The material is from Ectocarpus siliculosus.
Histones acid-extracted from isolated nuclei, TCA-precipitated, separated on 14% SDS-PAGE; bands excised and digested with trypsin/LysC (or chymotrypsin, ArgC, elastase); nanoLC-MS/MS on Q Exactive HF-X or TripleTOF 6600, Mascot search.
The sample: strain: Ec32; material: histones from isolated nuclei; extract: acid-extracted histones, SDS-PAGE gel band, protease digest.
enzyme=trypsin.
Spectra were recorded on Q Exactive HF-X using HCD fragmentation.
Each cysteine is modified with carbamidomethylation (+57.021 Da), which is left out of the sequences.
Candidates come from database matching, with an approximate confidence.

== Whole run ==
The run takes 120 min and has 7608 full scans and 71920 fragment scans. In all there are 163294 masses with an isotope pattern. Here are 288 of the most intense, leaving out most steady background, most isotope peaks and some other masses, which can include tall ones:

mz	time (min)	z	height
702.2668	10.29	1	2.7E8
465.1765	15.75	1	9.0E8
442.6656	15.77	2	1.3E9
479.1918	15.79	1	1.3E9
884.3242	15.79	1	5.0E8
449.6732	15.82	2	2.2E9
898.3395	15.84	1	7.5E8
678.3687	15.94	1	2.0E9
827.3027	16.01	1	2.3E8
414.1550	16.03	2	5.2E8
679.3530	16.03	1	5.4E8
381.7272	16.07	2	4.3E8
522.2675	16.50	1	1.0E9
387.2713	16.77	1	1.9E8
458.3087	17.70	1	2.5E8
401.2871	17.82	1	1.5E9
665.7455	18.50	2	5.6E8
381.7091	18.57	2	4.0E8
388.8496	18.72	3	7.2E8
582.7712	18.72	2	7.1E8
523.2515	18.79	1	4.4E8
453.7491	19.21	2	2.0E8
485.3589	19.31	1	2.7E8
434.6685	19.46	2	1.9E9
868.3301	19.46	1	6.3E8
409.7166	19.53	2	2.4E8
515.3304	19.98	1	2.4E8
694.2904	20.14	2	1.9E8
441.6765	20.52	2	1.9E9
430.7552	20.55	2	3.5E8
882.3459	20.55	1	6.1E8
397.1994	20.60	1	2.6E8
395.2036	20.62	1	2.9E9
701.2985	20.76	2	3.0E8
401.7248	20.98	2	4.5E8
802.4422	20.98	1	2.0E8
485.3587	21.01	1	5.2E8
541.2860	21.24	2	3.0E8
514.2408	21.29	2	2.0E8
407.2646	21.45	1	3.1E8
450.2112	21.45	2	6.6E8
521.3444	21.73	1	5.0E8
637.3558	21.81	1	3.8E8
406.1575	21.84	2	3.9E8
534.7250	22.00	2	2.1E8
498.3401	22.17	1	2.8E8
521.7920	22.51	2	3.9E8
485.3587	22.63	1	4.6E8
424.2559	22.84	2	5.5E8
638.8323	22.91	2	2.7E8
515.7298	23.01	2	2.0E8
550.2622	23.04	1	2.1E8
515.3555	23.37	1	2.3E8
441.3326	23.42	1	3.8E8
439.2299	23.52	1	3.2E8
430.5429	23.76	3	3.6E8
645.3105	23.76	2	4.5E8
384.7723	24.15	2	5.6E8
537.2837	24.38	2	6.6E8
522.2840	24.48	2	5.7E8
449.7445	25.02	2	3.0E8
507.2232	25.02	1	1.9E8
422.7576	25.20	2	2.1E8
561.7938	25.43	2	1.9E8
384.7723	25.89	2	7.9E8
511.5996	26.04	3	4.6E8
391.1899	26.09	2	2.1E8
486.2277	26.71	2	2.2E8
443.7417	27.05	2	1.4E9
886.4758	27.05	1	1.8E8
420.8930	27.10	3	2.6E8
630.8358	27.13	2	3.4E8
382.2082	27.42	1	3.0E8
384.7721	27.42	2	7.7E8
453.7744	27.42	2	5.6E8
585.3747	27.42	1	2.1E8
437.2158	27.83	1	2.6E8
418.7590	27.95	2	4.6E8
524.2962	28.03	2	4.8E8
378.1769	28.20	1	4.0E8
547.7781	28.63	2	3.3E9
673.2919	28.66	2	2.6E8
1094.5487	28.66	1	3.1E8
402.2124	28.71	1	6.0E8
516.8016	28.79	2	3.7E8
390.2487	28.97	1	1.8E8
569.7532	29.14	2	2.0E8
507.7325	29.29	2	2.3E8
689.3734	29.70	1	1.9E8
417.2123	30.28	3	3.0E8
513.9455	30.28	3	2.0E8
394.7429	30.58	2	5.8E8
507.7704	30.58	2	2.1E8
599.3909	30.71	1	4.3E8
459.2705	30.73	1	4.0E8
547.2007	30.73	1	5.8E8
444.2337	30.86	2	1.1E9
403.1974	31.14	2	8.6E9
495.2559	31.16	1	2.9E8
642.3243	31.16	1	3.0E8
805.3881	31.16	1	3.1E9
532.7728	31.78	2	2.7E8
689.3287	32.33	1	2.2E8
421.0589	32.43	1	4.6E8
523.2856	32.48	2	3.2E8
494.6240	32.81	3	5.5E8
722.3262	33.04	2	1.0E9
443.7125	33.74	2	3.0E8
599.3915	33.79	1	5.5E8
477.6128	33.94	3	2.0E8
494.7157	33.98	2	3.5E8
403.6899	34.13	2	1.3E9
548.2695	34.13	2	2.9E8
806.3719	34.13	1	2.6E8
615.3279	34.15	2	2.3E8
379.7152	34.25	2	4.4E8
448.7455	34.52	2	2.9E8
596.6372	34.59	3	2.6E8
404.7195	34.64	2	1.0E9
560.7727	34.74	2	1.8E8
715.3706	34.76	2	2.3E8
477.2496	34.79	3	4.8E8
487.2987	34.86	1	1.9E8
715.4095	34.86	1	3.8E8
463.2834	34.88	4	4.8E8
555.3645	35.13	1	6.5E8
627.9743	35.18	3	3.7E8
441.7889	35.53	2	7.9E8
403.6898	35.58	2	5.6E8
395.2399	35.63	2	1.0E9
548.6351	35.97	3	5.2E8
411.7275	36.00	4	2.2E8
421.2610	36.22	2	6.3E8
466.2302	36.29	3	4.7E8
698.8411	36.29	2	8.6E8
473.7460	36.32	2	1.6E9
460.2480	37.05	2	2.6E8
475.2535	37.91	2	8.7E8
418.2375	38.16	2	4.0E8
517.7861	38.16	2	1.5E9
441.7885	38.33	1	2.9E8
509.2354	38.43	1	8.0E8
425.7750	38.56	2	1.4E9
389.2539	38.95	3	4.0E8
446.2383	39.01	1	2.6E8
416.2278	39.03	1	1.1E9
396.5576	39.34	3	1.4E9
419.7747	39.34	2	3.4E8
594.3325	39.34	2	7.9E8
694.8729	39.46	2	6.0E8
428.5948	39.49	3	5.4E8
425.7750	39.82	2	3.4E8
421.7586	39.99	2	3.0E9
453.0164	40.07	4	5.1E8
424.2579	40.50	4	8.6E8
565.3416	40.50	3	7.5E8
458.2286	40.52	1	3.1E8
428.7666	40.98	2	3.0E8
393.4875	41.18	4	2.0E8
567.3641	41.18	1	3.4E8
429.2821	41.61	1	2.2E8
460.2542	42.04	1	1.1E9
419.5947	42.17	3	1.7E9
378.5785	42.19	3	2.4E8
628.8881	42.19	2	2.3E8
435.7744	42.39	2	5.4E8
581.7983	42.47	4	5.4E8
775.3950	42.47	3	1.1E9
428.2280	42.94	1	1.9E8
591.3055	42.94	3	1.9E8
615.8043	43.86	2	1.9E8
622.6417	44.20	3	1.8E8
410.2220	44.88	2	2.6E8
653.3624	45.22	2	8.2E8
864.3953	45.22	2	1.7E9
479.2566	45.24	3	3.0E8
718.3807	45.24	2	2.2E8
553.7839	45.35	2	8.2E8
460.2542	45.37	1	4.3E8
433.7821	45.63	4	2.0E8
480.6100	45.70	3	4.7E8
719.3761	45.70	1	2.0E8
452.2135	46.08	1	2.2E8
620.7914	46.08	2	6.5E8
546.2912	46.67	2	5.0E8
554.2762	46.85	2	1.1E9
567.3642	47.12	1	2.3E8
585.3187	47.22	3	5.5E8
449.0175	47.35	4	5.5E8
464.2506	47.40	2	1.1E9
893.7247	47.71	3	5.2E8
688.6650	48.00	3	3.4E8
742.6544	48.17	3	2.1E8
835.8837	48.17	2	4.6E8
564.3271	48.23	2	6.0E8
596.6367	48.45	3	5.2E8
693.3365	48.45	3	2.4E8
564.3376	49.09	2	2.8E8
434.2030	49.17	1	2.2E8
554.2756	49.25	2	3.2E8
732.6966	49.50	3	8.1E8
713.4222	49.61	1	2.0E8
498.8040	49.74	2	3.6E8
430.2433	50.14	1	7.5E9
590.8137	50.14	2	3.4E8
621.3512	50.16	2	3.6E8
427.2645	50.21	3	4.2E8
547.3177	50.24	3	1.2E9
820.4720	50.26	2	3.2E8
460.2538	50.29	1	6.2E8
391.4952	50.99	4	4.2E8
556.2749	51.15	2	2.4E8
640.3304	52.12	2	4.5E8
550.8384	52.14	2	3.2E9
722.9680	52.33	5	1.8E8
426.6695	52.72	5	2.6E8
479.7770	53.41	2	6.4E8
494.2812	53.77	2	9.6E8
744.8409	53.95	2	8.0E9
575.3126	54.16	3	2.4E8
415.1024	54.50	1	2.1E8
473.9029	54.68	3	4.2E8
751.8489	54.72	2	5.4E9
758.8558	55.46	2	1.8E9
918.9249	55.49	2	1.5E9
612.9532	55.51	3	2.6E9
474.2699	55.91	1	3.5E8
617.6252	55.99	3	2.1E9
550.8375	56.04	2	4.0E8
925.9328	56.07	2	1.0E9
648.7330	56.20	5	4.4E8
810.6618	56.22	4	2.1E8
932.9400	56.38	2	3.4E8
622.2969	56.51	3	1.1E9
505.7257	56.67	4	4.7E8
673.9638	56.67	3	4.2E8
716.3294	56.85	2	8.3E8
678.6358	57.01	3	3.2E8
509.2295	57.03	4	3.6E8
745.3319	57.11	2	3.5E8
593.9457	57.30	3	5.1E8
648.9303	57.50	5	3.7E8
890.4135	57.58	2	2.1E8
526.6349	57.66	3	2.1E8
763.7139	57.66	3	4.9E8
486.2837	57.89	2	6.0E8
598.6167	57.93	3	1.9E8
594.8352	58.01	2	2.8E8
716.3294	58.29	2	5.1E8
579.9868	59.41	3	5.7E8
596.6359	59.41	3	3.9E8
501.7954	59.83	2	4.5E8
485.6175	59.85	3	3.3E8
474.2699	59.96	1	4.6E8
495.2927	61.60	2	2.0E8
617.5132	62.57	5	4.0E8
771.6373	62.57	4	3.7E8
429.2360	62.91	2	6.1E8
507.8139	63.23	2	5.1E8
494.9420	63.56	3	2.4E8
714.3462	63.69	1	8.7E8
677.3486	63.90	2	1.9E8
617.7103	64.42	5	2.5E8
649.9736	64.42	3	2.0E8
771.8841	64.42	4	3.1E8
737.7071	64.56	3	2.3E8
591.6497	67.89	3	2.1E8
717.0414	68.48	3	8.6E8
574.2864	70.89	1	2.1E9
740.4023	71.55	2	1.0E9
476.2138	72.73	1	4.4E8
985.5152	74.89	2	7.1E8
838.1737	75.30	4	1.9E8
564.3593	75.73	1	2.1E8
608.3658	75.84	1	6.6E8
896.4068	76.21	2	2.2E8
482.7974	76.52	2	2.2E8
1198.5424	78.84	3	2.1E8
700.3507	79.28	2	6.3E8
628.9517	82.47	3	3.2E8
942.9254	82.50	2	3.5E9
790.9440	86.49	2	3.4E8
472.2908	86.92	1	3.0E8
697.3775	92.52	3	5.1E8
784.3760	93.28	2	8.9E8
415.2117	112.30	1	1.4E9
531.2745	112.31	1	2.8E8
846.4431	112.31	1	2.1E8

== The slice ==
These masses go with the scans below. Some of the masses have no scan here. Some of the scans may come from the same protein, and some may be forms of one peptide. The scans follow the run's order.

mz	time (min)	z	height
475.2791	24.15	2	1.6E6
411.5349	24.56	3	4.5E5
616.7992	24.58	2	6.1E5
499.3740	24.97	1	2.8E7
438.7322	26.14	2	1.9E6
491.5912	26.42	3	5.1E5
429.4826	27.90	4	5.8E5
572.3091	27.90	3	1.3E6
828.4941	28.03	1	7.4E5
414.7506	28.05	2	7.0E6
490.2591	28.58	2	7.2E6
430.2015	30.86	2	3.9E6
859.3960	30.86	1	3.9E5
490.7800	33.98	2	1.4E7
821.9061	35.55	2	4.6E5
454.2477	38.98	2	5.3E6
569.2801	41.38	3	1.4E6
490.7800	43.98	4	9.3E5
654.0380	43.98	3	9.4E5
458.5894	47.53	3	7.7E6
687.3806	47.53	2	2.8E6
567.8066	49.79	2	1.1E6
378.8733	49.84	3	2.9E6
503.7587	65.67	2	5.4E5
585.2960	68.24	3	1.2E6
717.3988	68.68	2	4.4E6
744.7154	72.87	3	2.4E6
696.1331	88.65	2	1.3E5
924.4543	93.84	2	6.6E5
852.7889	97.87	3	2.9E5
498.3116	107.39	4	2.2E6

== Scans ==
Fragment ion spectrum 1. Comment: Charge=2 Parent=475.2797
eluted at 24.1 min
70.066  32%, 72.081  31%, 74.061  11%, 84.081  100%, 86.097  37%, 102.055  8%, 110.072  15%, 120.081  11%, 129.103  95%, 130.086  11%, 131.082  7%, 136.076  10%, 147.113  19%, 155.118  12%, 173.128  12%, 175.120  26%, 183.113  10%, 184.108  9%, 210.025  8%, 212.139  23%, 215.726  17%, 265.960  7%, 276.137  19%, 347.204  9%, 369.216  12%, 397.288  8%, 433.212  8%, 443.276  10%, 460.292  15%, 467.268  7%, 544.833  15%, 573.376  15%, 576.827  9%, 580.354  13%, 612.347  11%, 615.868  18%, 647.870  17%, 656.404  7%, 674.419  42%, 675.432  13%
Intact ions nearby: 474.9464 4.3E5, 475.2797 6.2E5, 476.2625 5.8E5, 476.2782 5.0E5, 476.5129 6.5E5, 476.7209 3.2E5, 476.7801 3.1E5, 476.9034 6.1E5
Candidates, best first:
#1 M(ox)KTLLATR	90%
From: Large ribosomal subunit protein uL6 alpha-beta domain-containing protein (Esi_0010_0136, D8LC26)
Ions assigned:
70.066  32% none, 72.081  31% none, 74.061  11% Imm-T, 84.081  100% Imm-K-NH3, 86.097  37% Imm-L/I, 102.055  8% none, 110.072  15% none, 120.081  11% none, 129.103  95% none, 130.086  11% none, 131.082  7% none, 136.076  10% none, 147.113  19% none, 155.118  12% none, 173.128  12% none, 175.120  26% y1, 183.113  10% none, 184.108  9% none, 210.025  8% none, 212.139  23% b2-CH4SO, 215.726  17% none, 265.960  7% none, 276.137  19% b2, 347.204  9% y3, 369.216  12% none, 397.288  8% none, 433.212  8% none, 443.276  10% none, 460.292  15% y4, 467.268  7% none, 544.833  15% none, 573.376  15% y5, 576.827  9% none, 580.354  13% none, 612.347  11% none, 615.868  18% none, 647.870  17% none, 656.404  7% y6-H2O, 674.419  42% y6, 675.432  13% none

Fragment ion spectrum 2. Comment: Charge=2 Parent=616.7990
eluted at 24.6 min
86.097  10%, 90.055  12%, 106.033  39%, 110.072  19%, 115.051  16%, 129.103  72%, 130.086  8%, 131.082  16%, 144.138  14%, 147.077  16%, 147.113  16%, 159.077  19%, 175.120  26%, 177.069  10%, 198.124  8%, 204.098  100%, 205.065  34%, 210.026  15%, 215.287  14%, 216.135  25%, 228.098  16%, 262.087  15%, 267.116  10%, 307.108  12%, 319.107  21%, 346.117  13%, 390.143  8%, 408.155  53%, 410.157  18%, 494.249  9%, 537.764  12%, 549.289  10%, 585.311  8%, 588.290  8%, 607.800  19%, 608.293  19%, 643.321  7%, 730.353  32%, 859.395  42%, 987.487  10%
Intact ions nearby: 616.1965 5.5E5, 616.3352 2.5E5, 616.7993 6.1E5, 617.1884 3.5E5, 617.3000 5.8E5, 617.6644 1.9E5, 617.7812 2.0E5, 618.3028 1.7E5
Candidates, best first:
#1 GTSKESFSYAR	99%
From: Uncharacterized protein (Esi_0010_0105, D8LC10)
Ions assigned:
86.097  10% none, 90.055  12% none, 106.033  39% none, 110.072  19% none, 115.051  16% none, 129.103  72% none, 130.086  8% none, 131.082  16% a2, 144.138  14% none, 147.077  16% none, 147.113  16% none, 159.077  19% b2, 175.120  26% y1, 177.069  10% none, 198.124  8% none, 204.098  100% none, 205.065  34% none, 210.026  15% none, 215.287  14% none, 216.135  25% none, 228.098  16% b3-H2O, 262.087  15% none, 267.116  10% none, 307.108  12% none, 319.107  21% none, 346.117  13% none, 390.143  8% none, 408.155  53% none, 410.157  18% none, 494.249  9% y8^2+, 537.764  12% y9^2+, 549.289  10% none, 585.311  8% none, 588.290  8% y10^2+, 607.800  19% prec-H2O^2+, 608.293  19% none, 643.321  7% y5, 730.353  32% y6, 859.395  42% y7, 987.487  10% y8

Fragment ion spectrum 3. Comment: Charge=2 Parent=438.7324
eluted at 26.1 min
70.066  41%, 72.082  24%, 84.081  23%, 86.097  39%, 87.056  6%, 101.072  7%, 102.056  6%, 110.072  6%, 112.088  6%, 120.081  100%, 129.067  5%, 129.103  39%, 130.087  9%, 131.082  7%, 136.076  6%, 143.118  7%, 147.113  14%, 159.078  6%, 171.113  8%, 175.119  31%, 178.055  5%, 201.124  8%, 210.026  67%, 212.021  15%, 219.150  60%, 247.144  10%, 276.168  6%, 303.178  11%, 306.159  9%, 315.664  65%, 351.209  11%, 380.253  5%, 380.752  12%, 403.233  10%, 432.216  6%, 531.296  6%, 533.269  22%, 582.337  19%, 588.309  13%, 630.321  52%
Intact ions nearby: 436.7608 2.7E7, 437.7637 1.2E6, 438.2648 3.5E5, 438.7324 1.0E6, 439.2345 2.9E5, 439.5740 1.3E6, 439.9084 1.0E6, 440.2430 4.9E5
Candidates, best first:
#1 FVPTEQR	95%
From: Uncharacterized protein (Esi_0010_0105, D8LC10)
Ions assigned:
70.066  41% Imm-P, 72.082  24% Imm-V, 84.081  23% none, 86.097  39% none, 87.056  6% none, 101.072  7% Imm-Q, 102.056  6% Imm-E, 110.072  6% none, 112.088  6% Imm-R-NH3, 120.081  100% Imm-F, 129.067  5% none, 129.103  39% none, 130.087  9% none, 131.082  7% none, 136.076  6% none, 143.118  7% none, 147.113  14% none, 159.078  6% none, 171.113  8% none, 175.119  31% y1, 178.055  5% none, 201.124  8% none, 210.026  67% none, 212.021  15% none, 219.150  60% a2, 247.144  10% b2, 276.168  6% none, 303.178  11% y2, 306.159  9% none, 315.664  65% y5^2+, 351.209  11% none, 380.253  5% none, 380.752  12% none, 403.233  10% none, 432.216  6% y3, 531.296  6% none, 533.269  22% y4, 582.337  19% none, 588.309  13% none, 630.321  52% y5

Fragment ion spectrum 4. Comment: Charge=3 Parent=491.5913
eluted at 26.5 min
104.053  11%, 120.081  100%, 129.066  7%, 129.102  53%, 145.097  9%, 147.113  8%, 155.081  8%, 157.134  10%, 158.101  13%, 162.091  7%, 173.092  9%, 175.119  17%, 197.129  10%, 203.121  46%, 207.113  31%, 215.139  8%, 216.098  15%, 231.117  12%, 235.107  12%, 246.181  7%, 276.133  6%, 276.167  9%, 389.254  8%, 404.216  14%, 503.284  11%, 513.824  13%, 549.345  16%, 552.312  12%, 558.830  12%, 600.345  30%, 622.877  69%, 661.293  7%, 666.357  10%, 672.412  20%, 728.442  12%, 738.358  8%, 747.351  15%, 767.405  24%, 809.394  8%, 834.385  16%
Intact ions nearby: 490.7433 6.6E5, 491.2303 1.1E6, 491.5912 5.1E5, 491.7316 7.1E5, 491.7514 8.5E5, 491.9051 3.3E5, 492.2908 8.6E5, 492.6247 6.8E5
Candidates, best first: unidentified

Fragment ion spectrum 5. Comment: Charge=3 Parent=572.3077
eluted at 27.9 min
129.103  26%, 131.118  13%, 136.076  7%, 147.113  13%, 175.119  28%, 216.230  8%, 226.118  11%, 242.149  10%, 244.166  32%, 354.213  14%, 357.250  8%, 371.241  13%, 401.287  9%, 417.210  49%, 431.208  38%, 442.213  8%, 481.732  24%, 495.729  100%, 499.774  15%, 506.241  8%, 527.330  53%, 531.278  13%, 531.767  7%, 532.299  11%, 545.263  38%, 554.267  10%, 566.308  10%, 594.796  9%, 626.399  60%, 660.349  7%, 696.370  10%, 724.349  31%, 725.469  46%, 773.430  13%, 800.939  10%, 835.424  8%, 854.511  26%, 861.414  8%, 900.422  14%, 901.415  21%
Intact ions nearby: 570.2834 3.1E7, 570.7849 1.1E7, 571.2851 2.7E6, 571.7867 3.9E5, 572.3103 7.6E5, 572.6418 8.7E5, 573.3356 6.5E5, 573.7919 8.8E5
Candidates, best first:
#1 GGGGGRPGQHEVVGVPVR	99%
From: Ammonium transporter (Amt1:9, D8LEG5)
Ions assigned:
129.103  26% none, 131.118  13% none, 136.076  7% none, 147.113  13% none, 175.119  28% y1, 216.230  8% none, 226.118  11% none, 242.149  10% none, 244.166  32% none, 354.213  14% y3-NH3, 357.250  8% none, 371.241  13% y3, 401.287  9% none, 417.210  49% none, 431.208  38% b10^2+, 442.213  8% b6, 481.732  24% none, 495.729  100% b11^2+, 499.774  15% none, 506.241  8% none, 527.330  53% y5, 531.278  13% none, 531.767  7% none, 532.299  11% none, 545.263  38% b12^2+, 554.267  10% none, 566.308  10% prec-H2O^3+, 594.796  9% b13^2+, 626.399  60% y6, 660.349  7% none, 696.370  10% none, 724.349  31% b9, 725.469  46% y7, 773.430  13% none, 800.939  10% y16^2+, 835.424  8% none, 854.511  26% y8, 861.414  8% b10, 900.422  14% none, 901.415  21% none

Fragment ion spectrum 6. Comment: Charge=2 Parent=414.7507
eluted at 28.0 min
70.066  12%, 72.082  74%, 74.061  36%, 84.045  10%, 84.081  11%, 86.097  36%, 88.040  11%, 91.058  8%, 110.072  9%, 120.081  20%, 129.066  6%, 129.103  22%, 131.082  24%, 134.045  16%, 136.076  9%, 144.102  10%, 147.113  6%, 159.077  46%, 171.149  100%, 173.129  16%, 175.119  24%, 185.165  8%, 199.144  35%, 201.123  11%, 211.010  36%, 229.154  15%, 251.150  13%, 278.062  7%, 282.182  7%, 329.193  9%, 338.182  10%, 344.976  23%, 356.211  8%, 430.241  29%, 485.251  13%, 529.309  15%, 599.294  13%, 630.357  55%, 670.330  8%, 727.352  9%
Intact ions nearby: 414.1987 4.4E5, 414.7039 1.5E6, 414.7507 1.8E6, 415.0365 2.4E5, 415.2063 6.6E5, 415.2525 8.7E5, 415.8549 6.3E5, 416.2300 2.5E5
Candidates, best first:
#1 VVTVTGPR	99%
From: Large ribosomal subunit protein uL6 alpha-beta domain-containing protein (Esi_0010_0136, D8LC26)
Ions assigned:
70.066  12% Imm-P, 72.082  74% Imm-V, 74.061  36% Imm-T, 84.045  10% none, 84.081  11% none, 86.097  36% none, 88.040  11% none, 91.058  8% none, 110.072  9% none, 120.081  20% none, 129.066  6% none, 129.103  22% none, 131.082  24% none, 134.045  16% none, 136.076  9% none, 144.102  10% none, 147.113  6% none, 159.077  46% none, 171.149  100% a2, 173.129  16% VT-CO internal, 175.119  24% y1, 185.165  8% none, 199.144  35% b2, 201.123  11% VT internal, 211.010  36% none, 229.154  15% none, 251.150  13% none, 278.062  7% none, 282.182  7% b3-H2O, 329.193  9% y3, 338.182  10% none, 344.976  23% none, 356.211  8% y7-H2O^2+, 430.241  29% y4, 485.251  13% none, 529.309  15% y5, 599.294  13% none, 630.357  55% y6, 670.330  8% none, 727.352  9% none
Likely also present: TGANFYR (2+, m/z 414.70): b2 = 159.077, y2 = 338.182, y3 = 485.251, y4 = 599.294, y5 = 670.330, y6 = 727.352

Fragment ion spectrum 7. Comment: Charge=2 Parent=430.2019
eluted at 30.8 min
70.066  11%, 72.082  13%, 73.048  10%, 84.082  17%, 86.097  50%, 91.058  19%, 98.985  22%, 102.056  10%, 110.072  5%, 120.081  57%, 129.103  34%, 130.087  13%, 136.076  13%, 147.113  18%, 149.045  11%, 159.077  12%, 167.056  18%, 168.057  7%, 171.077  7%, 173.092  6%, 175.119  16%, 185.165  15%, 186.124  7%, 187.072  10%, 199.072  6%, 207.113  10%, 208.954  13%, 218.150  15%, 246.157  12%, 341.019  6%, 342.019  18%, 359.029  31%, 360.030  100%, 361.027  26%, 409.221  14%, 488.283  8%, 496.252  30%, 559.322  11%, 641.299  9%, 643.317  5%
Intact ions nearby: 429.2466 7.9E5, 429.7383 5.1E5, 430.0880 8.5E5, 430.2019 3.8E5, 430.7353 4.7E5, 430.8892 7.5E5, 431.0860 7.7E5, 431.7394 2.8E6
Candidates, best first:
#1 ESFSYAR	95%
From: Uncharacterized protein (Esi_0010_0105, D8LC10)
Ions assigned:
70.066  11% none, 72.082  13% none, 73.048  10% none, 84.082  17% none, 86.097  50% none, 91.058  19% none, 98.985  22% none, 102.056  10% a1, 110.072  5% none, 120.081  57% Imm-F, 129.103  34% none, 130.087  13% none, 136.076  13% Imm-Y, 147.113  18% none, 149.045  11% none, 159.077  12% none, 167.056  18% none, 168.057  7% none, 171.077  7% none, 173.092  6% none, 175.119  16% y1, 185.165  15% none, 186.124  7% none, 187.072  10% none, 199.072  6% b2-H2O, 207.113  10% none, 208.954  13% none, 218.150  15% none, 246.157  12% y2, 341.019  6% none, 342.019  18% none, 359.029  31% none, 360.030  100% none, 361.027  26% none, 409.221  14% y3, 488.283  8% none, 496.252  30% y4, 559.322  11% none, 641.299  9% none, 643.317  5% y5

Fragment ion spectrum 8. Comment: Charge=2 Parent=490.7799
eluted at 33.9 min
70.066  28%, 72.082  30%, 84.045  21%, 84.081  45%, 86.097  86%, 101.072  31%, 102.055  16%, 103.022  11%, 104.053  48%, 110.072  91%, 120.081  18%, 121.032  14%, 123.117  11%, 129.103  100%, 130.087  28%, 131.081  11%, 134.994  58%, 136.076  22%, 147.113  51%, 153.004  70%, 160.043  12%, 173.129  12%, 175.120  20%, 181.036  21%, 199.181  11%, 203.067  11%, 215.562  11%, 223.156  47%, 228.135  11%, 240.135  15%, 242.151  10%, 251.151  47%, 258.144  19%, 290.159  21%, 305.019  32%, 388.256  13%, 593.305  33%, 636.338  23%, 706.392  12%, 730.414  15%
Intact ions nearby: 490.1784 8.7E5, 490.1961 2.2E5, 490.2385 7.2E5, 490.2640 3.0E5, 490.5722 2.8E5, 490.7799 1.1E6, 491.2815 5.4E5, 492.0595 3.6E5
Candidates, best first:
#1 HLNLDLQK	99%
From: Large ribosomal subunit protein uL6 alpha-beta domain-containing protein (Esi_0010_0136, D8LC26)
Ions assigned:
70.066  28% none, 72.082  30% none, 84.045  21% Imm-Q-NH3, 84.081  45% Imm-K-NH3, 86.097  86% Imm-L/I, 101.072  31% Imm-Q, 102.055  16% none, 103.022  11% none, 104.053  48% none, 110.072  91% Imm-H, 120.081  18% none, 121.032  14% none, 123.117  11% none, 129.103  100% y1-H2O, 130.087  28% y1-NH3, 131.081  11% none, 134.994  58% none, 136.076  22% none, 147.113  51% y1, 153.004  70% none, 160.043  12% none, 173.129  12% none, 175.120  20% none, 181.036  21% none, 199.181  11% none, 203.067  11% none, 215.562  11% none, 223.156  47% a2, 228.135  11% none, 240.135  15% none, 242.151  10% none, 251.151  47% b2, 258.144  19% y2-NH3, 290.159  21% none, 305.019  32% none, 388.256  13% y3, 593.305  33% b5, 636.338  23% none, 706.392  12% b6, 730.414  15% y6

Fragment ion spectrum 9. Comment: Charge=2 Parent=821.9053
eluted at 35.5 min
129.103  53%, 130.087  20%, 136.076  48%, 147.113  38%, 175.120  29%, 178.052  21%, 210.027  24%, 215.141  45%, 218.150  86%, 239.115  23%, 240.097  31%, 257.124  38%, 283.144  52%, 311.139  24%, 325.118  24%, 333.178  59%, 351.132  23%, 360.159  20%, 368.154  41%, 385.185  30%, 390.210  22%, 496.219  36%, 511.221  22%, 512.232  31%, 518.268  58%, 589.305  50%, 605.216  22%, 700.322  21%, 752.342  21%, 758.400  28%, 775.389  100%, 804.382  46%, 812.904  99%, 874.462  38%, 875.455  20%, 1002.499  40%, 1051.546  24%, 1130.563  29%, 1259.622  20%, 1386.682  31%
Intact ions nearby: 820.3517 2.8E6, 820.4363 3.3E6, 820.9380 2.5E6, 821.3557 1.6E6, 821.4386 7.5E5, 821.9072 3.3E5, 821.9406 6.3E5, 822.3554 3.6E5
Candidates, best first:
#1 QQQQQQVWAGAGSAR	99%
From: Ammonium transporter (Amt1:9, D8LEG5)
Ions assigned:
129.103  53% none, 130.087  20% none, 136.076  48% none, 147.113  38% none, 175.120  29% y1, 178.052  21% none, 210.027  24% none, 215.141  45% none, 218.150  86% none, 239.115  23% b2-H2O, 240.097  31% b2-NH3, 257.124  38% b2, 283.144  52% none, 311.139  24% none, 325.118  24% none, 333.178  59% none, 351.132  23% none, 360.159  20% none, 368.154  41% b3-NH3, 385.185  30% b3, 390.210  22% y4, 496.219  36% b4-NH3, 511.221  22% none, 512.232  31% none, 518.268  58% y6, 589.305  50% y7, 605.216  22% none, 700.322  21% none, 752.342  21% b6-NH3, 758.400  28% none, 775.389  100% y8, 804.382  46% none, 812.904  99% prec-H2O^2+, 874.462  38% y9, 875.455  20% none, 1002.499  40% y10, 1051.546  24% none, 1130.563  29% y11, 1259.622  20% none, 1386.682  31% y13

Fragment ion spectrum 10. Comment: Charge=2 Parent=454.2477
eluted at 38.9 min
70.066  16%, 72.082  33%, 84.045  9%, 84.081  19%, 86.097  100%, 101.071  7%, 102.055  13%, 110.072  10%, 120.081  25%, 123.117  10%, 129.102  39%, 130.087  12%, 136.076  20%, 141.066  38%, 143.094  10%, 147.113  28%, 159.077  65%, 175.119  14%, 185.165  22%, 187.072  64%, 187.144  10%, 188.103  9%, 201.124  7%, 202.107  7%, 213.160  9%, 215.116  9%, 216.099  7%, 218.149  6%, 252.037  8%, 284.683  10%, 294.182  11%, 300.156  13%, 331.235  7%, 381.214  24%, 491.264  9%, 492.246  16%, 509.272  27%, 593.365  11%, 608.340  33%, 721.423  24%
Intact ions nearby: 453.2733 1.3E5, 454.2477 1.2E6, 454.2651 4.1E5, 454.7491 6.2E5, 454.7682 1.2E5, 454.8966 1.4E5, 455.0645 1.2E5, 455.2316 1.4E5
Candidates, best first:
#1 GELVQSFK	99%
From: Large ribosomal subunit protein uL6 alpha-beta domain-containing protein (Esi_0010_0136, D8LC26)
Ions assigned:
70.066  16% none, 72.082  33% Imm-V, 84.045  9% Imm-E-H2O, 84.081  19% Imm-K-NH3, 86.097  100% Imm-L/I, 101.071  7% Imm-Q, 102.055  13% Imm-E, 110.072  10% none, 120.081  25% Imm-F, 123.117  10% none, 129.102  39% y1-H2O, 130.087  12% y1-NH3, 136.076  20% none, 141.066  38% none, 143.094  10% none, 147.113  28% y1, 159.077  65% a2, 175.119  14% none, 185.165  22% LV-CO internal, 187.072  64% b2, 187.144  10% none, 188.103  9% QS-CO internal, 201.124  7% none, 202.107  7% none, 213.160  9% LV internal, 215.116  9% none, 216.099  7% QS internal, 218.149  6% none, 252.037  8% none, 284.683  10% none, 294.182  11% y2, 300.156  13% b3, 331.235  7% none, 381.214  24% y3, 491.264  9% y4-H2O, 492.246  16% y4-NH3, 509.272  27% y4, 593.365  11% none, 608.340  33% y5, 721.423  24% y6

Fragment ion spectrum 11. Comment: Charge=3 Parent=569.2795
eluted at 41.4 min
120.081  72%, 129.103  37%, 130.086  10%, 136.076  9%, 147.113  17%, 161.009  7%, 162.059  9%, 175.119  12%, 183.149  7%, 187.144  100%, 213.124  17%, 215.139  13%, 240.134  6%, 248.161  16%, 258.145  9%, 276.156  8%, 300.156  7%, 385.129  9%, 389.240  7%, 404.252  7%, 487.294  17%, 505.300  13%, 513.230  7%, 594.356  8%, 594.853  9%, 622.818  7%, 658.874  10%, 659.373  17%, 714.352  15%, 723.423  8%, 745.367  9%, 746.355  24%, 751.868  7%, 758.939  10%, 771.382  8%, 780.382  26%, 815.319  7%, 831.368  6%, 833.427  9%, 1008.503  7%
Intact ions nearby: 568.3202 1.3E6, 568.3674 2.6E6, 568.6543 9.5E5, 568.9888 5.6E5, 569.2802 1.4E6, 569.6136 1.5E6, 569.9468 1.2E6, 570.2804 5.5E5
Candidates, best first:
#1 TICSHVENM(ox)ITGVTK	99%
From: Large ribosomal subunit protein uL6 alpha-beta domain-containing protein (Esi_0010_0136, D8LC26)
Ions assigned:
120.081  72% none, 129.103  37% y1-H2O, 130.086  10% y1-NH3, 136.076  9% none, 147.113  17% y1, 161.009  7% none, 162.059  9% none, 175.119  12% none, 183.149  7% none, 187.144  100% a2, 213.124  17% none, 215.139  13% b2, 240.134  6% TGV-H2O internal, 248.161  16% y2, 258.145  9% TGV internal, 276.156  8% none, 300.156  7% none, 385.129  9% CSH internal, 389.240  7% none, 404.252  7% y4, 487.294  17% y5-H2O, 505.300  13% y5, 513.230  7% none, 594.356  8% none, 594.853  9% none, 622.818  7% y11^2+, 658.874  10% none, 659.373  17% none, 714.352  15% y13-CH4SO^2+, 723.423  8% none, 745.367  9% none, 746.355  24% y13^2+, 751.868  7% none, 758.939  10% none, 771.382  8% none, 780.382  26% none, 815.319  7% none, 831.368  6% none, 833.427  9% none, 1008.503  7% y9

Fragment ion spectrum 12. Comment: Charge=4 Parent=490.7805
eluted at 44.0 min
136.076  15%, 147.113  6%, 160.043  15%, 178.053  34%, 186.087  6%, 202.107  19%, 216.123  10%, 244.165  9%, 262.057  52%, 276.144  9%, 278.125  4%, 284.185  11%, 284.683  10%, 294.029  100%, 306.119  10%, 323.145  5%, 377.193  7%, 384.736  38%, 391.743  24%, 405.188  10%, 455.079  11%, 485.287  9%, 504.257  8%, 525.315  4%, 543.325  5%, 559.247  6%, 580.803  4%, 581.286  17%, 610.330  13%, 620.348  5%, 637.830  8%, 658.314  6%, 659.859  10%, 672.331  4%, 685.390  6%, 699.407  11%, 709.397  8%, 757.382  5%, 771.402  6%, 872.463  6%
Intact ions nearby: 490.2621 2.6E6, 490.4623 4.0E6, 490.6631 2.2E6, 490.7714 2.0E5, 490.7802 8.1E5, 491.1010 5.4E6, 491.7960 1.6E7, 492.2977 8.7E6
Candidates, best first:
#1 SRVVTVTGPRGELVQSFK	60%
From: Large ribosomal subunit protein uL6 alpha-beta domain-containing protein (Esi_0010_0136, D8LC26), if the peptide is right
Ions assigned:
136.076  15% none, 147.113  6% y1, 160.043  15% none, 178.053  34% none, 186.087  6% none, 202.107  19% none, 216.123  10% none, 244.165  9% none, 262.057  52% none, 276.144  9% none, 278.125  4% none, 284.185  11% none, 284.683  10% none, 294.029  100% none, 306.119  10% none, 323.145  5% none, 377.193  7% none, 384.736  38% none, 391.743  24% none, 405.188  10% none, 455.079  11% none, 485.287  9% none, 504.257  8% none, 525.315  4% b5-H2O, 543.325  5% b5, 559.247  6% none, 580.803  4% none, 581.286  17% none, 610.330  13% none, 620.348  5% b12^2+, 637.830  8% none, 658.314  6% none, 659.859  10% y12^2+, 672.331  4% none, 685.390  6% none, 699.407  11% none, 709.397  8% y13^2+, 757.382  5% none, 771.402  6% none, 872.463  6% none

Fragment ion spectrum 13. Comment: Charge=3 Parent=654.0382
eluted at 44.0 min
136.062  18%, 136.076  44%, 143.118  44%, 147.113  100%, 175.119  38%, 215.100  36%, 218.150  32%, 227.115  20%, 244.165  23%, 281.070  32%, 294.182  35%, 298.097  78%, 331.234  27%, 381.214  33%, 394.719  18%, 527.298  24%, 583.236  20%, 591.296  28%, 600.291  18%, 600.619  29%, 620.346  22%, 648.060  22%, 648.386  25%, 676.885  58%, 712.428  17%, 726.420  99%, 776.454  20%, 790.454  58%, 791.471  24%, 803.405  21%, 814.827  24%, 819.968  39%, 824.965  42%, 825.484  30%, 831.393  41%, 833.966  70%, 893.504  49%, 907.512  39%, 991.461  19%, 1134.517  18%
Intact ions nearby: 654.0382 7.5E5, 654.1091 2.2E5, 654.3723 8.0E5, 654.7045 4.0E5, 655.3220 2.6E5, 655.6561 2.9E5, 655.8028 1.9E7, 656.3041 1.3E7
Compared with scan 10, this peptide measures about 1052.61 Da heavier. Recurring here: that scan's y1, y2 and y3.
Candidates, best first:
#1 SRVVTVTGPRGELVQSFK	90%
From: Large ribosomal subunit protein uL6 alpha-beta domain-containing protein (Esi_0010_0136, D8LC26)
Ions assigned:
136.062  18% none, 136.076  44% none, 143.118  44% none, 147.113  100% y1, 175.119  38% none, 215.100  36% none, 218.150  32% none, 227.115  20% b2-NH3, 244.165  23% none, 281.070  32% none, 294.182  35% y2, 298.097  78% none, 331.234  27% none, 381.214  33% y3, 394.719  18% none, 527.298  24% none, 583.236  20% none, 591.296  28% none, 600.291  18% none, 600.619  29% none, 620.346  22% b12^2+, 648.060  22% none, 648.386  25% none, 676.885  58% b13^2+, 712.428  17% none, 726.420  99% b14^2+, 776.454  20% none, 790.454  58% b15^2+, 791.471  24% none, 803.405  21% none, 814.827  24% none, 819.968  39% none, 824.965  42% b16-H2O^2+, 825.484  30% none, 831.393  41% none, 833.966  70% b16^2+, 893.504  49% none, 907.512  39% b17^2+, 991.461  19% none, 1134.517  18% none

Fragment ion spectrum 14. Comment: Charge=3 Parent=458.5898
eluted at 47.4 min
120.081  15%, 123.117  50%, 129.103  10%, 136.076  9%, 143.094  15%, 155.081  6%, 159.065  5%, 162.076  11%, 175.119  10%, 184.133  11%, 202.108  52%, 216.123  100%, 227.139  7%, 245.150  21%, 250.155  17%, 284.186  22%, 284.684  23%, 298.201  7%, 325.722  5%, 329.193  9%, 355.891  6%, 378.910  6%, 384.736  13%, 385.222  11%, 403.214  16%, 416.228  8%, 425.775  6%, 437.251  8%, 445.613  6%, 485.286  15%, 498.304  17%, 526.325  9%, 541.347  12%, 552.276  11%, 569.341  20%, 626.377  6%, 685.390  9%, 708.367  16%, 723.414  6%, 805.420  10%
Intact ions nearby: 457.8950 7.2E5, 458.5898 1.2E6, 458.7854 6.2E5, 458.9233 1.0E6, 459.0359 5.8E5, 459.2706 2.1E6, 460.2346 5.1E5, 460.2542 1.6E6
Candidates, best first:
#1 RVELAPGVDYVR	99%
From: Large ribosomal subunit protein uL6 alpha-beta domain-containing protein (Esi_0010_0136, D8LC26)
Ions assigned:
120.081  15% b2-NH3^2+, 123.117  50% none, 129.103  10% none, 136.076  9% Imm-Y, 143.094  15% none, 155.081  6% none, 159.065  5% none, 162.076  11% none, 175.119  10% y1, 184.133  11% none, 202.108  52% none, 216.123  100% none, 227.139  7% none, 245.150  21% none, 250.155  17% none, 284.186  22% none, 284.684  23% none, 298.201  7% none, 325.722  5% none, 329.193  9% none, 355.891  6% none, 378.910  6% none, 384.736  13% none, 385.222  11% b3, 403.214  16% y7^2+, 416.228  8% none, 425.775  6% none, 437.251  8% y3, 445.613  6% none, 485.286  15% none, 498.304  17% b4, 526.325  9% none, 541.347  12% a5, 552.276  11% y4, 569.341  20% b5, 626.377  6% none, 685.390  9% none, 708.367  16% y6, 723.414  6% b7, 805.420  10% y7

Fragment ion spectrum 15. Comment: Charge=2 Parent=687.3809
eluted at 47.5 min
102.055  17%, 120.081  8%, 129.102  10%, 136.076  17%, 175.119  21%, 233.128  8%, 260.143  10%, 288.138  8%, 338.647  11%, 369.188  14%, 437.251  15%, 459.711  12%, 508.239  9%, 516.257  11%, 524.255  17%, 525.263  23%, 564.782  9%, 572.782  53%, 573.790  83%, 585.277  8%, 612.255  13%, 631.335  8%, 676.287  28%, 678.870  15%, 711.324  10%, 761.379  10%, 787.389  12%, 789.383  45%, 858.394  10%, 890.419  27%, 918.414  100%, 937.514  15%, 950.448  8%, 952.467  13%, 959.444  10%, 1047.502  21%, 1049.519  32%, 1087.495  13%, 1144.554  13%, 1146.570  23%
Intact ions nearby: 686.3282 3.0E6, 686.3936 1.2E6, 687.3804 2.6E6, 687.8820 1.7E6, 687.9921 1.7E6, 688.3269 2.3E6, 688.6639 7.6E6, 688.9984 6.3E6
Candidates, best first:
#1 RVELAPGVDYVR	60%
From: Large ribosomal subunit protein uL6 alpha-beta domain-containing protein (Esi_0010_0136, D8LC26), if the peptide is right
Ions assigned:
102.055  17% Imm-E, 120.081  8% none, 129.102  10% none, 136.076  17% Imm-Y, 175.119  21% y1, 233.128  8% none, 260.143  10% none, 288.138  8% none, 338.647  11% none, 369.188  14% none, 437.251  15% y3, 459.711  12% none, 508.239  9% none, 516.257  11% none, 524.255  17% none, 525.263  23% none, 564.782  9% none, 572.782  53% none, 573.790  83% none, 585.277  8% none, 612.255  13% none, 631.335  8% none, 676.287  28% none, 678.870  15% prec-NH3^2+, 711.324  10% none, 761.379  10% none, 787.389  12% none, 789.383  45% none, 858.394  10% none, 890.419  27% none, 918.414  100% none, 937.514  15% b9, 950.448  8% none, 952.467  13% none, 959.444  10% none, 1047.502  21% none, 1049.519  32% none, 1087.495  13% none, 1144.554  13% none, 1146.570  23% none

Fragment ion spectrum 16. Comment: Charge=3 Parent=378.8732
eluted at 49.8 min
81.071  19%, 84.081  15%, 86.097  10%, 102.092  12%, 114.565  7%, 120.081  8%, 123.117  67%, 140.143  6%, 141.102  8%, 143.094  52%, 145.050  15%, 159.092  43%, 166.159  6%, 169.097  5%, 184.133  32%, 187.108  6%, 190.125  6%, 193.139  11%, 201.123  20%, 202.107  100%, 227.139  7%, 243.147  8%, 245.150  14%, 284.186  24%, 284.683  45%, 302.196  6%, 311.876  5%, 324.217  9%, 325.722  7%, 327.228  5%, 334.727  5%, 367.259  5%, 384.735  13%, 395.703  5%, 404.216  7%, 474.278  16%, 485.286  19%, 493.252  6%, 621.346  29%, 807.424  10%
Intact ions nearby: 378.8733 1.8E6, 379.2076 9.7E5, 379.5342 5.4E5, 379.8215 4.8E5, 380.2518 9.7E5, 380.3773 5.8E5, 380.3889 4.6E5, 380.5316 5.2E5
Candidates, best first:
#1 VDLWFGNRK	90%
From: Large ribosomal subunit protein uL6 alpha-beta domain-containing protein (Esi_0010_0136, D8LC26)
Ions assigned:
81.071  19% none, 84.081  15% Imm-K-NH3, 86.097  10% Imm-L/I, 102.092  12% none, 114.565  7% none, 120.081  8% Imm-F, 123.117  67% none, 140.143  6% none, 141.102  8% none, 143.094  52% none, 145.050  15% none, 159.092  43% Imm-W, 166.159  6% none, 169.097  5% none, 184.133  32% none, 187.108  6% a2, 190.125  6% none, 193.139  11% none, 201.123  20% none, 202.107  100% none, 227.139  7% none, 243.147  8% none, 245.150  14% none, 284.186  24% none, 284.683  45% none, 302.196  6% none, 311.876  5% none, 324.217  9% none, 325.722  7% none, 327.228  5% none, 334.727  5% none, 367.259  5% none, 384.735  13% none, 395.703  5% y6-NH3^2+, 404.216  7% y6^2+, 474.278  16% y4, 485.286  19% none, 493.252  6% none, 621.346  29% y5, 807.424  10% y6

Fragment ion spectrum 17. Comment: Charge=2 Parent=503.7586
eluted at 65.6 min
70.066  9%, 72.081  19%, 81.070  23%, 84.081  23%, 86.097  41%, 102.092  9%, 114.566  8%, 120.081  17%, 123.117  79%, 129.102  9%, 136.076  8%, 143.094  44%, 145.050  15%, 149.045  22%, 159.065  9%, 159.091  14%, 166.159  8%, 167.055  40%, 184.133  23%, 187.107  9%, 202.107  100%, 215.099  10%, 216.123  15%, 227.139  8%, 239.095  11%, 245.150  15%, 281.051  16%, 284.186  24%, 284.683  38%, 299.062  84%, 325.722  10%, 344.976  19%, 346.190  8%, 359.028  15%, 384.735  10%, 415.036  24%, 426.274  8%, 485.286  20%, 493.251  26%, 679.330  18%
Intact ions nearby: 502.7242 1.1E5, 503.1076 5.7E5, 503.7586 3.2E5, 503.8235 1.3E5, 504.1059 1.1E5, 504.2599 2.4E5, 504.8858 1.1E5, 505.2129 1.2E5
Against scan 16, the neutral mass is about 128.10 Da lighter. Shifted by that mass: that scan's y4 to 346.190 (y3 here), y5 to 493.251 (y4 here), y6 to 679.330 (y5 here).
Candidates, best first:
#1 VDLWFGNR	99%
From: Large ribosomal subunit protein uL6 alpha-beta domain-containing protein (Esi_0010_0136, D8LC26)
Ions assigned:
70.066  9% none, 72.081  19% Imm-V, 81.070  23% none, 84.081  23% none, 86.097  41% Imm-L/I, 102.092  9% none, 114.566  8% none, 120.081  17% Imm-F, 123.117  79% none, 129.102  9% none, 136.076  8% none, 143.094  44% none, 145.050  15% none, 149.045  22% none, 159.065  9% none, 159.091  14% Imm-W, 166.159  8% none, 167.055  40% none, 184.133  23% none, 187.107  9% a2, 202.107  100% none, 215.099  10% b2, 216.123  15% none, 227.139  8% none, 239.095  11% none, 245.150  15% none, 281.051  16% none, 284.186  24% none, 284.683  38% none, 299.062  84% none, 325.722  10% none, 344.976  19% none, 346.190  8% y3, 359.028  15% none, 384.735  10% none, 415.036  24% none, 426.274  8% none, 485.286  20% none, 493.251  26% y4, 679.330  18% y5

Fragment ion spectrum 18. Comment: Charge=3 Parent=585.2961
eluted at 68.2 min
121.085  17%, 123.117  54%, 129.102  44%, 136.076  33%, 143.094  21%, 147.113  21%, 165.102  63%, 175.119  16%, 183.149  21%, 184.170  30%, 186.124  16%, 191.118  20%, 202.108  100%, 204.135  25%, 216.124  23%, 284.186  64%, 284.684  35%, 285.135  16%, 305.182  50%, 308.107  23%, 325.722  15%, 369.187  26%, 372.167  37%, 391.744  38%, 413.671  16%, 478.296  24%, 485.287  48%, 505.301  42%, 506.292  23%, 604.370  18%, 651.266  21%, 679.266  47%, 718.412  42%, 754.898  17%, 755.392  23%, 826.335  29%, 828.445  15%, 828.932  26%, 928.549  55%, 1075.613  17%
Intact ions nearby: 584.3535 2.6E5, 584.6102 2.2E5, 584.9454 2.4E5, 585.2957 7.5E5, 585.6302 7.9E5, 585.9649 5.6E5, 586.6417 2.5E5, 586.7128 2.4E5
Candidates, best first:
#1 FCYAHFPINVSITGK	99%
From: Large ribosomal subunit protein uL6 alpha-beta domain-containing protein (Esi_0010_0136, D8LC26)
Ions assigned:
121.085  17% none, 123.117  54% none, 129.102  44% y1-H2O, 136.076  33% Imm-Y, 143.094  21% none, 147.113  21% y1, 165.102  63% none, 175.119  16% none, 183.149  21% none, 184.170  30% none, 186.124  16% y2-H2O, 191.118  20% none, 202.108  100% none, 204.135  25% y2, 216.124  23% none, 284.186  64% none, 284.684  35% none, 285.135  16% none, 305.182  50% y3, 308.107  23% b2, 325.722  15% none, 369.187  26% none, 372.167  37% YAH internal, 391.744  38% none, 413.671  16% b6^2+, 478.296  24% none, 485.287  48% none, 505.301  42% y5, 506.292  23% none, 604.370  18% y6, 651.266  21% none, 679.266  47% b5, 718.412  42% y7, 754.898  17% none, 755.392  23% none, 826.335  29% b6, 828.445  15% none, 828.932  26% none, 928.549  55% y9, 1075.613  17% y10

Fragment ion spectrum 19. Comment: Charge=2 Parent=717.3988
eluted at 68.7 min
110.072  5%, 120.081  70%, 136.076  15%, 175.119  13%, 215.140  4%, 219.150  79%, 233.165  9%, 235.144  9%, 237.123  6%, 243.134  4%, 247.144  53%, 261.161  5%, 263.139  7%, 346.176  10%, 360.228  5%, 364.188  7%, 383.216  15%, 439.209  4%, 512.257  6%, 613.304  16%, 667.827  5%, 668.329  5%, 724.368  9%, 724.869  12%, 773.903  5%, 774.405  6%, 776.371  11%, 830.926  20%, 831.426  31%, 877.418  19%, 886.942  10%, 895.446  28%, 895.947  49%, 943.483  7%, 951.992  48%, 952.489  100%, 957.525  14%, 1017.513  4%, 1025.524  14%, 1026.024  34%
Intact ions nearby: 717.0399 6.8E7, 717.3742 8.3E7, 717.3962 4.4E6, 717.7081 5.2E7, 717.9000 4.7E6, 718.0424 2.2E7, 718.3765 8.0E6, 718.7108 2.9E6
Candidates, best first:
#1 YVTIPEGVTIDVK	90%
From: Large ribosomal subunit protein uL6 alpha-beta domain-containing protein (Esi_0010_0136, D8LC26)
Ions assigned:
110.072  5% none, 120.081  70% none, 136.076  15% Imm-Y, 175.119  13% none, 215.140  4% none, 219.150  79% none, 233.165  9% none, 235.144  9% a2, 237.123  6% none, 243.134  4% none, 247.144  53% none, 261.161  5% none, 263.139  7% b2, 346.176  10% b3-H2O, 360.228  5% none, 364.188  7% b3, 383.216  15% none, 439.209  4% none, 512.257  6% none, 613.304  16% none, 667.827  5% none, 668.329  5% none, 724.368  9% none, 724.869  12% none, 773.903  5% none, 774.405  6% none, 776.371  11% none, 830.926  20% none, 831.426  31% none, 877.418  19% none, 886.942  10% none, 895.446  28% none, 895.947  49% none, 943.483  7% none, 951.992  48% none, 952.489  100% none, 957.525  14% y9, 1017.513  4% none, 1025.524  14% none, 1026.024  34% none
Likely also present: VFLENVIRDSVTYTEHAR (3+, m/z 717.04): y1 = 175.119, b2 = 247.144, b3 = 360.228, y3 = 383.216, y4 = 512.257, y5 = 613.304, y6 = 776.371, y7 = 877.418

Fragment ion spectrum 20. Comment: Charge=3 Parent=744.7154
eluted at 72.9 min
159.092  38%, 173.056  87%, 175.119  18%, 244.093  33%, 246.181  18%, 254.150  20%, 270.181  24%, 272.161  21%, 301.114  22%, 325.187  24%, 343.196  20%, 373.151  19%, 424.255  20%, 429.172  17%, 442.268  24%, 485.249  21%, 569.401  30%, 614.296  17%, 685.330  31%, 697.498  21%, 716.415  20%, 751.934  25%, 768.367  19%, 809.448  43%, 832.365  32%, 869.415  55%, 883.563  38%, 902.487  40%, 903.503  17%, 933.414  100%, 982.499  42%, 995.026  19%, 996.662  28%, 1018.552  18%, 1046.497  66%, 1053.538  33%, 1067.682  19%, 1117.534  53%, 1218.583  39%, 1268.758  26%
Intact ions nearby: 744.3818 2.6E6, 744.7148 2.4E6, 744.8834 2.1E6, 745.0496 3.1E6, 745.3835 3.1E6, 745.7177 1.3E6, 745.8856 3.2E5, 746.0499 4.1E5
Candidates, best first:
#1 DGAGGAWDAYNSALADKPILVK	99%
From: Uncharacterized protein (Esi_0010_0105, D8LC10)
Ions assigned:
159.092  38% Imm-W, 173.056  87% b2, 175.119  18% none, 244.093  33% b3, 246.181  18% y2, 254.150  20% SAL-H2O internal, 270.181  24% none, 272.161  21% SAL internal, 301.114  22% b4, 325.187  24% none, 343.196  20% SALA internal, 373.151  19% AWD internal, 424.255  20% none, 429.172  17% b6, 442.268  24% none, 485.249  21% none, 569.401  30% y5, 614.296  17% none, 685.330  31% none, 697.498  21% y6, 716.415  20% y13^2+, 751.934  25% y14^2+, 768.367  19% none, 809.448  43% y15^2+, 832.365  32% b17^2+, 869.415  55% none, 883.563  38% y8, 902.487  40% y16^2+, 903.503  17% none, 933.414  100% none, 982.499  42% none, 995.026  19% y19^2+, 996.662  28% none, 1018.552  18% none, 1046.497  66% none, 1053.538  33% none, 1067.682  19% y10, 1117.534  53% none, 1218.583  39% none, 1268.758  26% y12

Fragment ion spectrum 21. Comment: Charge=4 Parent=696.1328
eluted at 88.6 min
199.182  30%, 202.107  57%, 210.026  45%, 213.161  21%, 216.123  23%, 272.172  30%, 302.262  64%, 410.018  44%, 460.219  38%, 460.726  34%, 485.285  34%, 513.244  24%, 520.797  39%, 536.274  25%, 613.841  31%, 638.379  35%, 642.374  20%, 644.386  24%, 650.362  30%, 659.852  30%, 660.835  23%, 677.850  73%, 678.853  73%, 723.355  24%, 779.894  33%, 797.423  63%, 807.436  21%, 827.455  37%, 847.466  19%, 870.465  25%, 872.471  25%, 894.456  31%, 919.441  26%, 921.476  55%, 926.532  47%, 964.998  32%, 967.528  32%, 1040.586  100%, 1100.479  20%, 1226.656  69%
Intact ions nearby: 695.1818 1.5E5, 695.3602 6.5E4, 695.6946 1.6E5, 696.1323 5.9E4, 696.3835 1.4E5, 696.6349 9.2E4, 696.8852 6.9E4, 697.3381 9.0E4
Candidates, best first:
#1 VKSDLVQGVVGSWTVWPLAHTINFK	60%
From: Uncharacterized protein (Esi_0010_0105, D8LC10), if the peptide is right
Ions assigned:
199.182  30% none, 202.107  57% none, 210.026  45% none, 213.161  21% none, 216.123  23% none, 272.172  30% none, 302.262  64% none, 410.018  44% none, 460.219  38% none, 460.726  34% none, 485.285  34% none, 513.244  24% none, 520.797  39% y9^2+, 536.274  25% none, 613.841  31% y10^2+, 638.379  35% none, 642.374  20% b6, 644.386  24% none, 650.362  30% none, 659.852  30% none, 660.835  23% none, 677.850  73% none, 678.853  73% none, 723.355  24% none, 779.894  33% none, 797.423  63% none, 807.436  21% none, 827.455  37% b8, 847.466  19% none, 870.465  25% y15-NH3^2+, 872.471  25% none, 894.456  31% none, 919.441  26% none, 921.476  55% none, 926.532  47% b9, 964.998  32% none, 967.528  32% b18-H2O^2+, 1040.586  100% y9, 1100.479  20% none, 1226.656  69% y10

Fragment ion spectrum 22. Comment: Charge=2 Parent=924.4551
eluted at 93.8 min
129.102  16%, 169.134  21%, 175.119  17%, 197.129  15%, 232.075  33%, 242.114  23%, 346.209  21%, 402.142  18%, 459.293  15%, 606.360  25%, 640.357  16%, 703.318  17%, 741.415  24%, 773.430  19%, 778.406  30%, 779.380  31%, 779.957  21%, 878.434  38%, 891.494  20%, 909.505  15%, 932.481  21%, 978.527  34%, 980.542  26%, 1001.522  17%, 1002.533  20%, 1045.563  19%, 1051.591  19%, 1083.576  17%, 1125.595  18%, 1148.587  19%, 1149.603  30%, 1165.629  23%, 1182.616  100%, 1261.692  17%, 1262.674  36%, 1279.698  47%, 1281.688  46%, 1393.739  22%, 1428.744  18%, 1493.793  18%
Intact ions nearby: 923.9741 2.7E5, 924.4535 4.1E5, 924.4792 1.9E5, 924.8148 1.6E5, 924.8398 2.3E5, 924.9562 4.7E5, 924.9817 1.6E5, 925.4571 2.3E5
Candidates, best first:
#1 ACTSFVGFSIGDFLAQK	99%
From: Uncharacterized protein (Esi_0010_0105, D8LC10)
Ions assigned:
129.102  16% y1-H2O, 169.134  21% none, 175.119  17% none, 197.129  15% none, 232.075  33% b2, 242.114  23% none, 346.209  21% y3, 402.142  18% b4-H2O, 459.293  15% y4, 606.360  25% y5, 640.357  16% none, 703.318  17% none, 741.415  24% none, 773.430  19% none, 778.406  30% y7, 779.380  31% none, 779.957  21% none, 878.434  38% none, 891.494  20% y8, 909.505  15% none, 932.481  21% none, 978.527  34% y9, 980.542  26% none, 1001.522  17% none, 1002.533  20% none, 1045.563  19% none, 1051.591  19% none, 1083.576  17% none, 1125.595  18% y10, 1148.587  19% none, 1149.603  30% none, 1165.629  23% none, 1182.616  100% y11, 1261.692  17% none, 1262.674  36% none, 1279.698  47% none, 1281.688  46% y12, 1393.739  22% none, 1428.744  18% y13, 1493.793  18% none
Likely also present: RLGLDVSPAAANIDVPVFYVEGLEVK (3+, m/z 924.51): b11 = 1051.591, y9 = 1083.576, b12 = 1165.629, y11 = 1279.698, b14 = 1393.739, y13 = 1493.793

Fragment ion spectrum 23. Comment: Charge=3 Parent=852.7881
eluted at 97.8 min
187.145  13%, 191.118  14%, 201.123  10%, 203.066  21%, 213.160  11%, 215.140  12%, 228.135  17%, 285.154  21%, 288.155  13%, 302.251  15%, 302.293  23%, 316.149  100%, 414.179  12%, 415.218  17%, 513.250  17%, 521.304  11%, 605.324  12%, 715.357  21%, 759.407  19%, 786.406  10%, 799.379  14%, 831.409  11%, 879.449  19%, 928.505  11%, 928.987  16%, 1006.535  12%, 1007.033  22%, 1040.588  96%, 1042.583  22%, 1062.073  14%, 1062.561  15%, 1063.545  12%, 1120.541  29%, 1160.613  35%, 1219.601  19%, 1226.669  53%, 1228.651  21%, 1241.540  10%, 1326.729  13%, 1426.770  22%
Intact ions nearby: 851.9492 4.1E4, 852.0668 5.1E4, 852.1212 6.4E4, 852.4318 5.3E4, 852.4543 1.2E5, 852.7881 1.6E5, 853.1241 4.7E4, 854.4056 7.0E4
Candidates, best first:
#1 SDLVQGVVGSWTVWPLAHTINFK selected as M+2	90%
From: Uncharacterized protein (Esi_0010_0105, D8LC10)
Ions assigned:
187.145  13% TI-CO internal, 191.118  14% none, 201.123  10% TV internal, 203.066  21% b2, 213.160  11% LV internal, 215.140  12% TI internal, 228.135  17% VQ internal, 285.154  21% VQG internal, 288.155  13% a3, 302.251  15% none, 302.293  23% none, 316.149  100% b3, 414.179  12% none, 415.218  17% b4, 513.250  17% none, 521.304  11% y4, 605.324  12% y5-NH3, 715.357  21% none, 759.407  19% y6, 786.406  10% none, 799.379  14% none, 831.409  11% none, 879.449  19% none, 928.505  11% y16^2+, 928.987  16% none, 1006.535  12% y18^2+, 1007.033  22% y18^2+ isotope, 1040.588  96% y9, 1042.583  22% none, 1062.073  14% y19-NH3^2+, 1062.561  15% none, 1063.545  12% none, 1120.541  29% none, 1160.613  35% none, 1219.601  19% none, 1226.669  53% y10, 1228.651  21% none, 1241.540  10% none, 1326.729  13% none, 1426.770  22% y12

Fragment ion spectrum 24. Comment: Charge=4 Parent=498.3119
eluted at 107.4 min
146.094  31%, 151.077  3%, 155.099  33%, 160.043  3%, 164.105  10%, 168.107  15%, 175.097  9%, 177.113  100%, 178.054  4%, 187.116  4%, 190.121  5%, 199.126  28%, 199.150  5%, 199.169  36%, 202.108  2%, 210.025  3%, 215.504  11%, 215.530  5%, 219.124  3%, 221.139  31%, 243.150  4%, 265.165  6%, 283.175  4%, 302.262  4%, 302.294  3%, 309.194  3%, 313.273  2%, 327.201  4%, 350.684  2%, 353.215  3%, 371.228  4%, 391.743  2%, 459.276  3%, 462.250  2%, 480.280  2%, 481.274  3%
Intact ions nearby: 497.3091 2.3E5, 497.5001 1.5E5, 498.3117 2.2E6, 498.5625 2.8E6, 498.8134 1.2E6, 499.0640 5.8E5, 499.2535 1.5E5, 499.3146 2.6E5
Candidates, best first: unassigned

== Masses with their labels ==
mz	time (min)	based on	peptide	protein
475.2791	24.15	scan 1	M(ox)KTLLATR	Large ribosomal subunit protein uL6 alpha-beta domain-containing protein (D8LC26)
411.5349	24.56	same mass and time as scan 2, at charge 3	GTSKESFSYAR	Uncharacterized protein (D8LC10)
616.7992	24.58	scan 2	GTSKESFSYAR	Uncharacterized protein (D8LC10)
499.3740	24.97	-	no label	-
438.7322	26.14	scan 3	FVPTEQR	Uncharacterized protein (D8LC10)
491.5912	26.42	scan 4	no label	-
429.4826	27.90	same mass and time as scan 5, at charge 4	GGGGGRPGQHEVVGVPVR	Amt1:9
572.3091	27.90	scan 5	GGGGGRPGQHEVVGVPVR	Amt1:9
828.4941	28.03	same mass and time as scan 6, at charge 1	VVTVTGPR	Large ribosomal subunit protein uL6 alpha-beta domain-containing protein (D8LC26)
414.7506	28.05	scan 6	VVTVTGPR	Large ribosomal subunit protein uL6 alpha-beta domain-containing protein (D8LC26)
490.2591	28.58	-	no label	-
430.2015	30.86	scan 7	ESFSYAR	Uncharacterized protein (D8LC10)
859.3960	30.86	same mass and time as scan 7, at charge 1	ESFSYAR	Uncharacterized protein (D8LC10)
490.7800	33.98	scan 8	HLNLDLQK	Large ribosomal subunit protein uL6 alpha-beta domain-containing protein (D8LC26)
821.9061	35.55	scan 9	QQQQQQVWAGAGSAR	Amt1:9
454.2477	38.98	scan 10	GELVQSFK	Large ribosomal subunit protein uL6 alpha-beta domain-containing protein (D8LC26)
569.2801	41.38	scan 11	TICSHVENM(ox)ITGVTK	Large ribosomal subunit protein uL6 alpha-beta domain-containing protein (D8LC26)
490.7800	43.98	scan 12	SRVVTVTGPRGELVQSFK (uncertain)	Large ribosomal subunit protein uL6 alpha-beta domain-containing protein (D8LC26), if the peptide is right
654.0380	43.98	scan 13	SRVVTVTGPRGELVQSFK	Large ribosomal subunit protein uL6 alpha-beta domain-containing protein (D8LC26)
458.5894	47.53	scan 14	RVELAPGVDYVR	Large ribosomal subunit protein uL6 alpha-beta domain-containing protein (D8LC26)
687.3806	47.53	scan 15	RVELAPGVDYVR (uncertain)	Large ribosomal subunit protein uL6 alpha-beta domain-containing protein (D8LC26), if the peptide is right
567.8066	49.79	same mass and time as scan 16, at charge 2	VDLWFGNRK	Large ribosomal subunit protein uL6 alpha-beta domain-containing protein (D8LC26)
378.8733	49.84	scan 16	VDLWFGNRK	Large ribosomal subunit protein uL6 alpha-beta domain-containing protein (D8LC26)
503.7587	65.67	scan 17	VDLWFGNR	Large ribosomal subunit protein uL6 alpha-beta domain-containing protein (D8LC26)
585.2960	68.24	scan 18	FCYAHFPINVSITGK	Large ribosomal subunit protein uL6 alpha-beta domain-containing protein (D8LC26)
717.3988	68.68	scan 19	YVTIPEGVTIDVK	Large ribosomal subunit protein uL6 alpha-beta domain-containing protein (D8LC26)
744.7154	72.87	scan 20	DGAGGAWDAYNSALADKPILVK	Uncharacterized protein (D8LC10)
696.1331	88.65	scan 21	VKSDLVQGVVGSWTVWPLAHTINFK (uncertain)	Uncharacterized protein (D8LC10), if the peptide is right
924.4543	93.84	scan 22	ACTSFVGFSIGDFLAQK	Uncharacterized protein (D8LC10)
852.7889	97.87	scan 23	SDLVQGVVGSWTVWPLAHTINFK selected as M+2	Uncharacterized protein (D8LC10)
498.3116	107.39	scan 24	no label	-

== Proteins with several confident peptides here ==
- Scans 1, 6, 8, 10, 11, 13, 14, 16, 17, 18 and 19: 11 peptides of Large ribosomal subunit protein uL6 alpha-beta domain-containing protein (Esi_0010_0136, D8LC26). These scans cover residues 1-47, 55-63, 70-84, 92-106 and 121-132 of its 189 residues. Scans 12 and 15 may belong here too.
- Scans 2, 3, 7, 20, 22 and 23: 6 peptides of Uncharacterized protein (Esi_0010_0105, D8LC10). These scans cover residues 121-170 and 245-274 of its 295 residues. Scan 21 may belong here too.
- Scans 5 and 9: 2 peptides of Ammonium transporter (Amt1:9, D8LEG5). These scans cover residues 570-587 and 606-620 of its 626 residues.